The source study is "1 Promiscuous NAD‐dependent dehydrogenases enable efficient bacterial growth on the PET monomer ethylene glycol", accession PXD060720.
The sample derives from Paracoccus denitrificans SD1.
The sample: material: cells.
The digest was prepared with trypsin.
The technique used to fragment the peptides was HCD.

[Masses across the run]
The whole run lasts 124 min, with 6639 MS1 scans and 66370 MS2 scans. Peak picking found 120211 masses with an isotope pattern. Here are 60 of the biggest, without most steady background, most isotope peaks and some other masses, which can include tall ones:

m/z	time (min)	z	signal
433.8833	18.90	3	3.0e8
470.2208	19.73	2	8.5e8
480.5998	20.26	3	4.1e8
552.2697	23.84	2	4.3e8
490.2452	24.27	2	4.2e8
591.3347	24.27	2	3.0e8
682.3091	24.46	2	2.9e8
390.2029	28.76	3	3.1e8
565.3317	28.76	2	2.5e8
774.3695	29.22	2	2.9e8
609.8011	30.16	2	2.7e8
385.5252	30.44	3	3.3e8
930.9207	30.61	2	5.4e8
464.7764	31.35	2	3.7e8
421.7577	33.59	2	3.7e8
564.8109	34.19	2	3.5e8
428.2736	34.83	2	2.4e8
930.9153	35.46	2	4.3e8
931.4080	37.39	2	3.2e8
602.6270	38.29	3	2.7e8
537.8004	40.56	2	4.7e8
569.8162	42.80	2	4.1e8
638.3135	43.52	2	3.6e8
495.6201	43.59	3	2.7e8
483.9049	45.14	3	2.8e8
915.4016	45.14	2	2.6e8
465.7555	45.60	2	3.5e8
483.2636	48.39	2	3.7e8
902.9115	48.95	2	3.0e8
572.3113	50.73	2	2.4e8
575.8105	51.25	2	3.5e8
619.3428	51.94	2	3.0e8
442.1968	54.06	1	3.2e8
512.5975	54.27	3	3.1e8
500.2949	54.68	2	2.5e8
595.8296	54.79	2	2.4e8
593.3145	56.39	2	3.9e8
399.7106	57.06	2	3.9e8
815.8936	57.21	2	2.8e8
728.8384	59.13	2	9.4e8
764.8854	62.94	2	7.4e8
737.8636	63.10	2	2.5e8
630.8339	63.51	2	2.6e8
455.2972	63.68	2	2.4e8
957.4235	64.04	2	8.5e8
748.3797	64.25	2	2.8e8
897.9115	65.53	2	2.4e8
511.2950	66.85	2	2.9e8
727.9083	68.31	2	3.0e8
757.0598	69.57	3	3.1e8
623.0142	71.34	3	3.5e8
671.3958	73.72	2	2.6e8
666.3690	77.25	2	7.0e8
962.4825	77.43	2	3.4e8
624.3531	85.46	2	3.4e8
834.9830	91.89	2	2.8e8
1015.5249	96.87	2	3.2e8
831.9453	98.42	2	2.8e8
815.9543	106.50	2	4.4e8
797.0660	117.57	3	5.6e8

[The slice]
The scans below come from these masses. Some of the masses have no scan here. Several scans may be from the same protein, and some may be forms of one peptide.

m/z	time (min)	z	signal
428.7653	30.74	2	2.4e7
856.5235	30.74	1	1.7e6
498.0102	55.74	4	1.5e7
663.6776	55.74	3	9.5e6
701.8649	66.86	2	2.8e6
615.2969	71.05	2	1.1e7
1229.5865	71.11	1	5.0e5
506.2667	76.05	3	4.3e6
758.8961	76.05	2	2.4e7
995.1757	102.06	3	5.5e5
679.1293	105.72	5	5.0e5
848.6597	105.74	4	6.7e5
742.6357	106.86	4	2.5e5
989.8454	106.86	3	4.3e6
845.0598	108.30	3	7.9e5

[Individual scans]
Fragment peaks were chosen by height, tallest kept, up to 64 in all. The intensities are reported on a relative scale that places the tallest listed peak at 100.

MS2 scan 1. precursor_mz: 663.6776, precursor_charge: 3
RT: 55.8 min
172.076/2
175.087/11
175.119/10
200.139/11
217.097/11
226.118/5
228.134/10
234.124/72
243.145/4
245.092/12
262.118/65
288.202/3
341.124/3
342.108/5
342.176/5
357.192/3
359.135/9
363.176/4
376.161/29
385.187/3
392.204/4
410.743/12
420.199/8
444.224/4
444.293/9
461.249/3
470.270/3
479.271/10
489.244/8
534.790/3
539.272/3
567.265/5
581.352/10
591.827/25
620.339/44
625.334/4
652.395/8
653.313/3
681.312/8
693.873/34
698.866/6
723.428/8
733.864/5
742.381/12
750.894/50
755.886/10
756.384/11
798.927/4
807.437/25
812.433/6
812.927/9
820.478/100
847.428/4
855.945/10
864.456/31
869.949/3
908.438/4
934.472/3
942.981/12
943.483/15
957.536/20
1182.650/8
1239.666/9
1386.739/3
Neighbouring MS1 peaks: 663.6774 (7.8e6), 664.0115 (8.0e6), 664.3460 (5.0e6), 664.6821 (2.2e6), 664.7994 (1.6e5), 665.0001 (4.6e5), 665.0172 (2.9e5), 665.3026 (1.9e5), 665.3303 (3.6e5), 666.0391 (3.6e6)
Potential peptides:
  NFNINFGPQHPAAHGVLR | 70%
  NFNLNFGPQHPAAHGVLR | 30%
Protein: NADH-quinone oxidoreductase subunit D (nuoD, A1B495)
Peaks accounted for, taking the likeliest candidate:
mz,ion
820.478,y8
234.124,a2
262.118,b2
750.894,y14^2
620.339,y12^2
693.873,y13^2
864.456,y16^2
376.161,b3
807.437,y15^2
591.827,y11^2
957.536,y9
742.381,y14-NH3^2
410.743,y8^2
245.092,b2-NH3
200.139,internal NI-CO
228.134,internal NI
175.119,y1
479.271,y9^2
581.352,y5
855.945,y16-NH3^2
1239.666,y12
359.135,b3-NH3
444.293,y4
723.428,y7
652.395,y6
1182.650,y11
489.244,b4
420.199,internal GPQH
342.176,internal NIN
226.118,internal PQ
363.176,internal PQH
798.927,y15-NH3^2
288.202,y2
534.790,y10-NH3^2
1386.739,y13
461.249,a4

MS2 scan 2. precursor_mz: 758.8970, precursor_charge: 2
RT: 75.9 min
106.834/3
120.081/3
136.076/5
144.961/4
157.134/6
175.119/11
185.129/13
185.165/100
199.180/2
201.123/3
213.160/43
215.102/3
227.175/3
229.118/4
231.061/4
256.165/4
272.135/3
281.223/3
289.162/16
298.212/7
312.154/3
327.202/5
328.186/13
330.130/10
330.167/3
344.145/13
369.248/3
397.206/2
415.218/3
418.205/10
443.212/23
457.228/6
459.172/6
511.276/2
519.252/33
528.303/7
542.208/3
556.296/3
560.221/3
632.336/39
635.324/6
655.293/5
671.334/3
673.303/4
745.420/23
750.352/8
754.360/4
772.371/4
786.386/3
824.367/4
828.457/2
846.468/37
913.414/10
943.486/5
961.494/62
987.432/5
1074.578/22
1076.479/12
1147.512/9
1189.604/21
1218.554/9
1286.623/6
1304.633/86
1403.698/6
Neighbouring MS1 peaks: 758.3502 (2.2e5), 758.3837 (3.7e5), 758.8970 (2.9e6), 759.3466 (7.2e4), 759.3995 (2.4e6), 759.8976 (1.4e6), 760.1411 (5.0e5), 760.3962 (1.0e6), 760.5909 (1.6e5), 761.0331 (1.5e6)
Potential peptides:
  LVDDLDTLLTENR | 99%
Protein: NADH-quinone oxidoreductase subunit D (nuoD, A1B495) (or a close relative)
Peaks accounted for:
mz,ion
185.165,a2
1304.633,y11
961.494,y8
213.160,b2
632.336,y5
846.468,y7
519.252,y4
745.420,y6
443.212,b4
1074.578,y9
1189.604,y10
289.162,y2
344.145,internal DDL
328.186,b3
175.119,y1
330.130,internal VDD
418.205,y3
528.303,a5
1286.623,y11-H2O
459.172,internal DDLD
1403.698,y12
943.486,y8-H2O
229.118,internal DL
231.061,internal DD
754.360,b7-H2O
772.371,b7
330.167,internal LDT
227.175,internal LL
312.154,internal LDT-H2O
415.218,a4
556.296,b5
272.135,y2-NH3
215.102,internal VD
201.123,internal DL-CO
199.180,internal LL-CO
828.457,y7-H2O

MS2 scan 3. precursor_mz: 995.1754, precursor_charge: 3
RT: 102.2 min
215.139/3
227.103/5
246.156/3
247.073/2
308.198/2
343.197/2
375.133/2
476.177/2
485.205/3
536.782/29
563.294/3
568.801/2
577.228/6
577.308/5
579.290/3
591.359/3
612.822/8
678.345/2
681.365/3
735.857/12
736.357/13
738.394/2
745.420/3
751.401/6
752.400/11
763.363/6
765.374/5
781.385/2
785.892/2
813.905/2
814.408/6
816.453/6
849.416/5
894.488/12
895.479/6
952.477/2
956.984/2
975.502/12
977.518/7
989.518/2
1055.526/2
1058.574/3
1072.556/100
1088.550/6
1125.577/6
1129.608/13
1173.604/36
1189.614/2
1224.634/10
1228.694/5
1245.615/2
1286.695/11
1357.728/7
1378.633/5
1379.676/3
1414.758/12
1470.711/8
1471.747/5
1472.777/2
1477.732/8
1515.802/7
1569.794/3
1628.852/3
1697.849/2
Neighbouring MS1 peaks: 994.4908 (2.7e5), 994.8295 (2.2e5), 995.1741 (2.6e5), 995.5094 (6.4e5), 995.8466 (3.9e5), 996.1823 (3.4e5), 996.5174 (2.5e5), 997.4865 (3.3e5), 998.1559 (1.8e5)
Potential peptides:
  ILNHLM(ox)GVTTGAMDVGALTPPLWGFEAR | 99%
Protein: NADH-quinone oxidoreductase subunit D (nuoD, A1B495) (or a close relative)
Peaks accounted for:
mz,ion
1072.556,y9
1173.604,y10
536.782,y9^2
736.357,b14^2 M+1
894.488,b8
1414.758,y13
735.857,b14^2
975.502,y8
1286.695,y11
1224.634,b12
1470.711,b14
612.822,b12^2
1357.728,y12
977.518,b9-H2O
765.374,y6
577.308,b11^2
849.416,b17^2
591.359,b5
579.290,y5
1569.794,b15
246.156,y2
1628.852,y15
215.139,internal LT
568.801,b11-NH3^2
678.345,b13^2
813.905,b16^2
1697.849,b17
738.394,b6
247.073,internal MD
308.198,internal PPL
375.133,internal GAMD
1055.526,y9-NH3
989.518,parent-NH3^3
343.197,internal GALT

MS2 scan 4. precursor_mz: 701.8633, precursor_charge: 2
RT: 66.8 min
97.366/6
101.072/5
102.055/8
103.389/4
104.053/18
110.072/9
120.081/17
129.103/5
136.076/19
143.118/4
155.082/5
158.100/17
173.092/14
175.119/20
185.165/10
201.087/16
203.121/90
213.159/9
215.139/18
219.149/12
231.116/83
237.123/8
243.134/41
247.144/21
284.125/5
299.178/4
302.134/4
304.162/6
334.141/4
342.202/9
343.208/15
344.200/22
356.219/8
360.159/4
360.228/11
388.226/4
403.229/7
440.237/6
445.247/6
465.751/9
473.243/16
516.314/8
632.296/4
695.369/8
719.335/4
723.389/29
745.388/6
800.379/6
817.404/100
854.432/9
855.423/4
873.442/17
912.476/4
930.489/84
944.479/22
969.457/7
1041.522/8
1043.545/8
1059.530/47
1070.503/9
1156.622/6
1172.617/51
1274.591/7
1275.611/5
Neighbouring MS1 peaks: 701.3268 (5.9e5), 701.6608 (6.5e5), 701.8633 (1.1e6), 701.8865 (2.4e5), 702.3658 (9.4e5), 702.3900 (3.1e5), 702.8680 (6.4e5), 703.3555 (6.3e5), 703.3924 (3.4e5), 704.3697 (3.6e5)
Potential peptides:
  MVLELDGEIVER | 99%
Protein: NADH-quinone oxidoreductase subunit D (nuoD, A1B495) (or a close relative)
Peaks accounted for:
mz,ion
817.404,y7
203.121,a2
930.489,y8
231.116,b2
1172.617,y10
1059.530,y9
243.134,internal LE
344.200,b3
175.119,y1
104.053,M immonium
215.139,internal LE-CO
473.243,b4
185.165,internal VL-CO
465.751,y8^2
342.202,internal VLE
213.159,internal VL
102.055,E immonium
356.219,internal LEL
516.314,y4
1041.522,y9-H2O
403.229,y3
445.247,a4
800.379,y7-NH3
304.162,y2
912.476,y8-H2O
Another precursor seems to contribute: AETYSLYGFTDMPSVHQR/3 at m/z 701.33, with b2 201.087, b3 302.134, y3 440.237, y6 723.389, y7 854.432, y8 969.457, y9 1070.503, y11 1274.591

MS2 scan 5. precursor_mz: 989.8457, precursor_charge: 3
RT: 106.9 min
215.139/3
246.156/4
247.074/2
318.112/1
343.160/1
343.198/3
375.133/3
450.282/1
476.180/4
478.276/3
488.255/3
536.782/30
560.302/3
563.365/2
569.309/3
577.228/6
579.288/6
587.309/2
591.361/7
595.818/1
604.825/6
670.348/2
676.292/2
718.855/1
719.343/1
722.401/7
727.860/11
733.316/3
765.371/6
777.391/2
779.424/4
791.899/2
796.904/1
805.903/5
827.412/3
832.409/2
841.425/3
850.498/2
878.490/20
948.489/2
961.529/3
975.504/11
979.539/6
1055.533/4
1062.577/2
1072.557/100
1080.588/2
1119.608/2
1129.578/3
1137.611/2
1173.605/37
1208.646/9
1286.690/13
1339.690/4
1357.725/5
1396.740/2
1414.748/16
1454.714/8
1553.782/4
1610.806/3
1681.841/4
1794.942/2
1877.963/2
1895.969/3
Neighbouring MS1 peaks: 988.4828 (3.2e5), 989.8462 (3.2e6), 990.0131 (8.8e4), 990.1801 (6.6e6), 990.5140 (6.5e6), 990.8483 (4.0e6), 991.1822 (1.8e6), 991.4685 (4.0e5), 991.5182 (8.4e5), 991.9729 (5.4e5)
Against scan 3, the neutral mass is about 15.99 Da lighter. Shared peaks include that scan's y6, y8, y9, y9^2, y10, y11, y12 and y13. Shifted by that mass, divided by the ion's charge: that scan's b6 to 722.401, b8 to 878.490, b11^2 to 569.309, b12 to 1208.646, b12^2 to 604.825.
Potential peptides:
  ILNHLMGVTTGAMDVGALTPPLWGFEAR | 99%
Protein: NADH-quinone oxidoreductase subunit D (nuoD, A1B495) (or a close relative)
Peaks accounted for:
mz,ion
1072.557,y9
1173.605,y10
536.782,y9^2
878.490,b8
1414.748,y13
1286.690,y11
975.504,y8
727.860,b14^2
1208.646,b12
1454.714,b14
722.401,b6
591.361,b5
765.371,y6
579.288,y5
604.825,b12^2
979.539,b9
1357.725,y12
805.903,b16^2
1681.841,b17
1055.533,y9-NH3
1553.782,b15
246.156,y2
1339.690,b13
779.424,b7
488.255,y8^2
375.133,internal GAMD
569.309,b11^2
560.302,b11-H2O^2
961.529,b9-H2O
1895.969,b19
343.198,internal GALT
478.276,b4
1610.806,b16
215.139,internal LT
841.425,b17^2
587.309,y10^2
247.074,internal MD
1137.611,b11
1062.577,b10-H2O
1396.740,y13-H2O
1877.963,b19-H2O
1080.588,b10
777.391,b15^2
948.489,b19^2
850.498,a8
563.365,a5
670.348,b13^2
718.855,b14-H2O^2
318.112,internal AMD
595.818,b12-H2O^2
343.160,internal DVGA
796.904,b16-H2O^2
450.282,a4
719.343,b14-NH3^2

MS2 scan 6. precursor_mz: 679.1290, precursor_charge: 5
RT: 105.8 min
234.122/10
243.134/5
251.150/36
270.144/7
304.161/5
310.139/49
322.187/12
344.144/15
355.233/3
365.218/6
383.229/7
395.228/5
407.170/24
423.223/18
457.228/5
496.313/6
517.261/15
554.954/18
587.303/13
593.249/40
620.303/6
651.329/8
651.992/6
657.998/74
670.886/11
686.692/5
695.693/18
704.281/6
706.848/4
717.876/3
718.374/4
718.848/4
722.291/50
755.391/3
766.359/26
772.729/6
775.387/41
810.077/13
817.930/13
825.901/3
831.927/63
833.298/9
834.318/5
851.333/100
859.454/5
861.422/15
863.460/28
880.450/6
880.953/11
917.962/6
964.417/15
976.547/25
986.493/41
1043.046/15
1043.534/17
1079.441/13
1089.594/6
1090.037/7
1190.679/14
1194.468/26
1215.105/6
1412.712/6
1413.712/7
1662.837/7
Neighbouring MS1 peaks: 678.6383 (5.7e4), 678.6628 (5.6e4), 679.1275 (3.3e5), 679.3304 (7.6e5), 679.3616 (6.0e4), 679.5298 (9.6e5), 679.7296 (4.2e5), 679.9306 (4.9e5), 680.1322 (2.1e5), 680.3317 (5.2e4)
Potential peptides:
  LHAAYFRPGGVHQDLPPDLLDDIEEWCER | 90%
Protein: NADH-quinone oxidoreductase subunit D (nuoD, A1B495) (or a close relative)
Peaks accounted for:
mz,ion
851.333,y6
657.998,b18^3
831.927,b15^2
722.291,y5
310.139,internal PPD
775.387,b14^2
986.493,b18^2
593.249,y4
251.150,b2
1194.468,y9
407.170,y3
695.693,b19^3
554.954,b15^3
423.223,internal DLPP
517.261,b14^3
964.417,y7
344.144,internal LDD
587.303,b16^3
1079.441,y8
810.077,b22^3
322.187,b3
880.953,b16^2 M+1
651.329,internal PPDLLD
1662.837,b15
880.450,b16^2
704.281,y5-H2O
304.161,y2
243.134,internal IE
859.454,b7
457.228,internal DLLD
718.374,b13^2 M+1
717.876,b13^2

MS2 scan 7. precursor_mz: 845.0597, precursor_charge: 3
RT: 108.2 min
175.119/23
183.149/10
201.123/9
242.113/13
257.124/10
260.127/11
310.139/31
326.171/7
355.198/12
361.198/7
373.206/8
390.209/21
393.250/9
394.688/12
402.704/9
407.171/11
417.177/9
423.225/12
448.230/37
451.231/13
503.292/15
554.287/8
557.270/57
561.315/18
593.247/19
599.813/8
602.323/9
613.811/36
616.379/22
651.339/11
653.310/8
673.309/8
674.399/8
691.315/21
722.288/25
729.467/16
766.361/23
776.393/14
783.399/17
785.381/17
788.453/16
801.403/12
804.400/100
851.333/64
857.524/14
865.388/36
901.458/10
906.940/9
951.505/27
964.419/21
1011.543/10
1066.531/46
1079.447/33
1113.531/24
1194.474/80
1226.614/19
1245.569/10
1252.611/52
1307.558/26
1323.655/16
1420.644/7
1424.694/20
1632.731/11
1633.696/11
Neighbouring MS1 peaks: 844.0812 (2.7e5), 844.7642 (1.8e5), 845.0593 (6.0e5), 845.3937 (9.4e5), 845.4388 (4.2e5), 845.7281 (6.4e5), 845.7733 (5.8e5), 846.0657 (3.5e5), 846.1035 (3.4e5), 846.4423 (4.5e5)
Relative to scan 6, the neutral mass is about 858.45 Da lighter. Shared peaks include that scan's y3, y4, y5, y6, y7, y8 and y9. Moved by the same mass, divided by the ion's charge: scan 6's b15 to 804.400 (b8 here), b15^2 to 402.704 (b8^2 here), b16^2 to 451.231 (b9^2 here), b18^2 to 557.270 (b11^2 here).
Potential peptides:
  PGGVHQDLPPDLLDDIEEWCER | 90%
Protein: NADH-quinone oxidoreductase subunit D (nuoD, A1B495) (or a close relative)
Peaks accounted for:
mz,ion
804.400,b8
1194.474,y9
851.333,y6
557.270,b11^2
448.230,b5
865.388,y14^2
613.811,b12^2
1079.447,y8
310.139,internal PPD
1307.558,y10
722.288,y5
1113.531,b11
175.119,y1
964.419,y7
691.315,b7
593.247,y4
1226.614,b12
785.381,b15^2
451.231,b9^2
423.225,internal DLPP
1632.731,y13
651.339,internal PPDLLD
407.171,y3
901.458,b9
402.704,b8^2
673.309,b7-H2O
326.171,internal DLP
1420.644,y11

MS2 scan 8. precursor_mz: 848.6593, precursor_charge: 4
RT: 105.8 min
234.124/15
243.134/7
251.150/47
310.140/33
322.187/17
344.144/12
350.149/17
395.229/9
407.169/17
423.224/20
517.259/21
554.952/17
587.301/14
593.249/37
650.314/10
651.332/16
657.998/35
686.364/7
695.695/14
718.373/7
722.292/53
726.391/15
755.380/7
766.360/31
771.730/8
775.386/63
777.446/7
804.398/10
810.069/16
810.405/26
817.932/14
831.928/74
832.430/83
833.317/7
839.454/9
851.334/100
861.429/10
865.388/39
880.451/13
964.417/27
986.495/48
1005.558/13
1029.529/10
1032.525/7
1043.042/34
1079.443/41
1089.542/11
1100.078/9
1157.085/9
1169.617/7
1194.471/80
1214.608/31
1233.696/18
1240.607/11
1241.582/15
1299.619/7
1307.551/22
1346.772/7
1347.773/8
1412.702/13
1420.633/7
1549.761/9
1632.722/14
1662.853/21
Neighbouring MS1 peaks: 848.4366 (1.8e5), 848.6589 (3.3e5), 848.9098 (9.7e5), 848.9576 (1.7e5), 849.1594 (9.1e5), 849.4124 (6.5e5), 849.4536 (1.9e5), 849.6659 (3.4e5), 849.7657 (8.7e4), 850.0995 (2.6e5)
Same neutral mass as scan 6, at another charge and at about the same time. Recurring here: that scan's b22^3, y3, y4, y5, y6, y7, y8 and y9.
Potential peptides:
  LHAAYFRPGGVHQDLPPDLLDDIEEWCER | 90%
Protein: NADH-quinone oxidoreductase subunit D (nuoD, A1B495) (or a close relative)
Peaks accounted for:
mz,ion
851.334,y6
832.430,b15^2 M+1
1194.471,y9
831.928,b15^2
775.386,b14^2
722.292,y5
986.495,b18^2
251.150,b2
1079.443,y8
865.388,y14^2
593.249,y4
657.998,b18^3
1043.042,b19^2
310.140,internal PPD
1214.608,b22^2
964.417,y7
810.405,b22^3 M+1
1307.551,y10
517.259,b14^3
1662.853,b15
423.224,internal DLPP
407.169,y3
554.952,b15^3
322.187,b3
651.332,internal PPDLLD
810.069,b22^3
1632.722,y13
587.301,b16^3
695.695,b19^3
880.451,b16^2
344.144,internal LDD
1157.085,b21^2
1549.761,b14
771.730,b21^3
1169.617,b11
243.134,internal IE
833.317,y6-H2O
1420.633,y11

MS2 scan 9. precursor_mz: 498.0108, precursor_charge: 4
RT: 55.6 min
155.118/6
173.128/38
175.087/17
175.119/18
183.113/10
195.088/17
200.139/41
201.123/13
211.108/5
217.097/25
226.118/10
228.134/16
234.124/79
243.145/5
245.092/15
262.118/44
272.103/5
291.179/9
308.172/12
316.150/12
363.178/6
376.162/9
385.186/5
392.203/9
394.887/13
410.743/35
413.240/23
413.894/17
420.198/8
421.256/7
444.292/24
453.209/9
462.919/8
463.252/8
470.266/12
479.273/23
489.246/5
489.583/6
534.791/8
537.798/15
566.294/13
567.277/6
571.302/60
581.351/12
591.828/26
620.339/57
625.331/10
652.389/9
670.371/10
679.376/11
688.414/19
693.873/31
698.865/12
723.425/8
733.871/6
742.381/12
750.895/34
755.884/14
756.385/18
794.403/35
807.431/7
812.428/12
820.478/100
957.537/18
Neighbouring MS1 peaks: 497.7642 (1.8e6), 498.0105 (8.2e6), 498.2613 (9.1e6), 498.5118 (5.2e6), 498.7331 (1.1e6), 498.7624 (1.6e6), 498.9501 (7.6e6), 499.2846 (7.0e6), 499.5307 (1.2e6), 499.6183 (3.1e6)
Potential peptides:
  NFNINFGPQHPAAHGVLR | 70%
  NFNLNFGPQHPAAHGVLR | 30%
Protein: NADH-quinone oxidoreductase subunit D (nuoD, A1B495)
Peaks accounted for, taking the likeliest candidate:
mz,ion
820.478,y8
234.124,a2
620.339,y12^2
262.118,b2
200.139,internal NI-CO
410.743,y8^2
750.895,y14^2
693.873,y13^2
591.828,y11^2
444.292,y4
479.273,y9^2
175.119,y1
957.537,y9
413.894,y12^3
228.134,internal NI
245.092,b2-NH3
394.887,y11^3
742.381,y14-NH3^2
581.351,y5
226.118,internal PQ
291.179,y5^2
376.162,b3
652.389,y6
420.198,internal GPQH
534.791,y10-NH3^2
723.425,y7
463.252,y13^3 M+1
462.919,y13^3
807.431,y15^2
363.178,internal PQH
489.246,b4
Another precursor seems to contribute: GHLIPAVHVPMPAR/3 at m/z 498.95, with b2 195.088, b3 308.172, b4 421.256, y5 571.302, y6 670.371, b7 688.414

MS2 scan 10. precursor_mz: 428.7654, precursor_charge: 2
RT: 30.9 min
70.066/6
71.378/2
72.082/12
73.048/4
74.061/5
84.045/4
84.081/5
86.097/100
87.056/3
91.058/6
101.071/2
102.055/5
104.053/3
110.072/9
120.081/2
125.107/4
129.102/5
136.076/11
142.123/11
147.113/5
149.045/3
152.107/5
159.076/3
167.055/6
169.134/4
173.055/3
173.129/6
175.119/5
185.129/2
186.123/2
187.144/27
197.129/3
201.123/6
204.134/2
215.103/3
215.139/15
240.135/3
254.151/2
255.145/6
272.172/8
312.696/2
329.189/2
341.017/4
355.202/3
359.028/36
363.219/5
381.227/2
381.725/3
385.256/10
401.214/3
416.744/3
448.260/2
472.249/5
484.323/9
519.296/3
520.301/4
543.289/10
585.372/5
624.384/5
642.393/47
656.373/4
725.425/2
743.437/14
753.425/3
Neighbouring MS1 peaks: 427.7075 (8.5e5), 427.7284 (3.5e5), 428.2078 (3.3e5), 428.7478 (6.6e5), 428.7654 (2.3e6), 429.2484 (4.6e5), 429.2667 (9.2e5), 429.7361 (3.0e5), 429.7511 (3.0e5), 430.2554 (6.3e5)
Potential peptides:
  LTGTVIPR | 99%
Protein: NADH-quinone oxidoreductase subunit D (nuoD, A1B495) (or a close relative)
Peaks accounted for:
mz,ion
86.097,L/I immonium
642.393,y6
187.144,a2
215.139,b2
743.437,y7
72.082,V immonium
385.256,y3
484.323,y4
272.172,y2
201.123,internal TV
70.066,P immonium
255.145,y2-NH3
173.129,internal TV-CO
175.119,y1
363.219,y7-H2O^2
624.384,y6-H2O
74.061,T immonium
159.076,internal TG
197.129,b2-H2O
355.202,b4-H2O
725.425,y7-H2O
254.151,b3-H2O
312.696,y6-H2O^2

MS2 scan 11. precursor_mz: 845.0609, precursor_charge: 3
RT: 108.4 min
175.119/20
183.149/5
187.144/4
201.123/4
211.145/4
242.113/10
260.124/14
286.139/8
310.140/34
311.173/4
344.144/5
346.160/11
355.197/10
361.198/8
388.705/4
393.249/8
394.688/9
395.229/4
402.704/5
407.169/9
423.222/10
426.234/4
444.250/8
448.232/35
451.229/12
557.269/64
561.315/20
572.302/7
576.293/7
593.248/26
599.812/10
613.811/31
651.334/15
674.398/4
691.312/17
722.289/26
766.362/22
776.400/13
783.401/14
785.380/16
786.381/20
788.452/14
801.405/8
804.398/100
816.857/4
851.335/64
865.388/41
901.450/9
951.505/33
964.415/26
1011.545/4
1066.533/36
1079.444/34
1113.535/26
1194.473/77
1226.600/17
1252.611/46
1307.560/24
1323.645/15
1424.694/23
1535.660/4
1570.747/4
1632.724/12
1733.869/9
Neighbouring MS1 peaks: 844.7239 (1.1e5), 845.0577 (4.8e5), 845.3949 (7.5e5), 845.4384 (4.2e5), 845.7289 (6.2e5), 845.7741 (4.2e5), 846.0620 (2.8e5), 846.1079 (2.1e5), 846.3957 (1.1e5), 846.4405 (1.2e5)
The same precursor as scan 7 and at about the same time. The peaks in common include scan 7's y5, y6, y7, y8, y9, y10, y13 and y14^2.
Potential peptides:
  PGGVHQDLPPDLLDDIEEWCER | 90%
Protein: NADH-quinone oxidoreductase subunit D (nuoD, A1B495) (or a close relative)
Peaks accounted for:
mz,ion
804.398,b8
1194.473,y9
557.269,b11^2
851.335,y6
865.388,y14^2
448.232,b5
310.140,internal PPD
1079.444,y8
613.811,b12^2
1113.535,b11
964.415,y7
722.289,y5
593.248,y4
1307.560,y10
175.119,y1
786.381,b8-H2O
691.312,b7
1226.600,b12
785.380,b15^2
651.334,internal PPDLLD
776.400,a8
451.229,b9^2
1632.724,y13
346.160,b7^2
423.222,internal DLPP
407.169,y3
901.450,b9
576.293,b6
402.704,b8^2
183.149,internal LP-CO
344.144,internal LDD
211.145,internal LP
311.173,b4
1535.660,y12
816.857,y13^2

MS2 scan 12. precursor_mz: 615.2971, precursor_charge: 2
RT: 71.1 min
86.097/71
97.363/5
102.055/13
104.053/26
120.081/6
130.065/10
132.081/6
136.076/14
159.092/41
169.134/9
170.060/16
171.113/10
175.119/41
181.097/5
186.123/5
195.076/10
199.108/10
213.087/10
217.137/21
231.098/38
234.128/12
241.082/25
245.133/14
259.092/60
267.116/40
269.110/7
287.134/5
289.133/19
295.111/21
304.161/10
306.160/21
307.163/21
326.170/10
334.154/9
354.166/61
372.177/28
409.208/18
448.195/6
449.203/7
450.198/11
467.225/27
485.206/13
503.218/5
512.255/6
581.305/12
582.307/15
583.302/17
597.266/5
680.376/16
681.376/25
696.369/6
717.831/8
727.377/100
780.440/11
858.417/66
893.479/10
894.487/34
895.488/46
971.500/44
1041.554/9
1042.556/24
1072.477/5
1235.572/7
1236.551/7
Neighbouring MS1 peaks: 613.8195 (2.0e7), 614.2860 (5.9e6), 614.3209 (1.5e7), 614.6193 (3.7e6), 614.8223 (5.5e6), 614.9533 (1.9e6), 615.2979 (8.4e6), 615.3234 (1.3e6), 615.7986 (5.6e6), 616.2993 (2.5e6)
Potential peptides:
  EELMIFYER | 99%
Protein: NADH-quinone oxidoreductase subunit D (nuoD, A1B495) (or a close relative)
Peaks accounted for:
mz,ion
727.377,y5
86.097,L/I immonium
858.417,y6
354.166,b3-H2O
259.092,b2
971.500,y7
175.119,y1
231.098,a2
372.177,b3
467.225,y3
104.053,M immonium
241.082,b2-H2O
217.137,internal LM-CO
245.133,internal LM
136.076,Y immonium
485.206,b4-H2O
102.055,a1
450.198,y3-NH3
304.161,y2
120.081,F immonium
597.266,y4-NH3
503.218,b4
287.134,y2-NH3
Another precursor seems to contribute: WFNVVSYGVR/2 at m/z 613.82, with b2 334.154, b3 448.195, y5 581.305, y6 680.376, y8 893.479

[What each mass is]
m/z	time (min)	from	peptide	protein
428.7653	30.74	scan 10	LTGTVIPR	nuoD (or a close relative)
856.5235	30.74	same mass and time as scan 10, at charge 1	LTGTVIPR	nuoD (or a close relative)
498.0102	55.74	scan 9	NFNINFGPQHPAAHGVLR (I or L uncertain)	nuoD
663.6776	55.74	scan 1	NFNINFGPQHPAAHGVLR (I or L uncertain)	nuoD
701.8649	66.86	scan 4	MVLELDGEIVER	nuoD (or a close relative)
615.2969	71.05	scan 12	EELMIFYER	nuoD (or a close relative)
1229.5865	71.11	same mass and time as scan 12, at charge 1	EELMIFYER	nuoD (or a close relative)
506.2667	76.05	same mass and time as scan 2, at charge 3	LVDDLDTLLTENR	nuoD (or a close relative)
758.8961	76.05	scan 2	LVDDLDTLLTENR	nuoD (or a close relative)
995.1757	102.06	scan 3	ILNHLM(ox)GVTTGAMDVGALTPPLWGFEAR	nuoD (or a close relative)
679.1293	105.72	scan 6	LHAAYFRPGGVHQDLPPDLLDDIEEWCER	nuoD (or a close relative)
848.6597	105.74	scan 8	LHAAYFRPGGVHQDLPPDLLDDIEEWCER	nuoD (or a close relative)
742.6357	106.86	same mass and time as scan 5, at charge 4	ILNHLMGVTTGAMDVGALTPPLWGFEAR	nuoD (or a close relative)
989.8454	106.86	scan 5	ILNHLMGVTTGAMDVGALTPPLWGFEAR	nuoD (or a close relative)
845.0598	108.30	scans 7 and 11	PGGVHQDLPPDLLDDIEEWCER	nuoD (or a close relative)

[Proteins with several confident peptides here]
- Scans 1, 2, 3, 4, 5, 6, 7, 8, 9, 10, 11 and 12: 8 peptides of NADH-quinone oxidoreductase subunit D (nuoD, A1B495). These scans cover residues 26-55, 105-112, 127-163, 169-197 and 201-213 of its 412 residues. 7 of the peptides could also come from a close relative.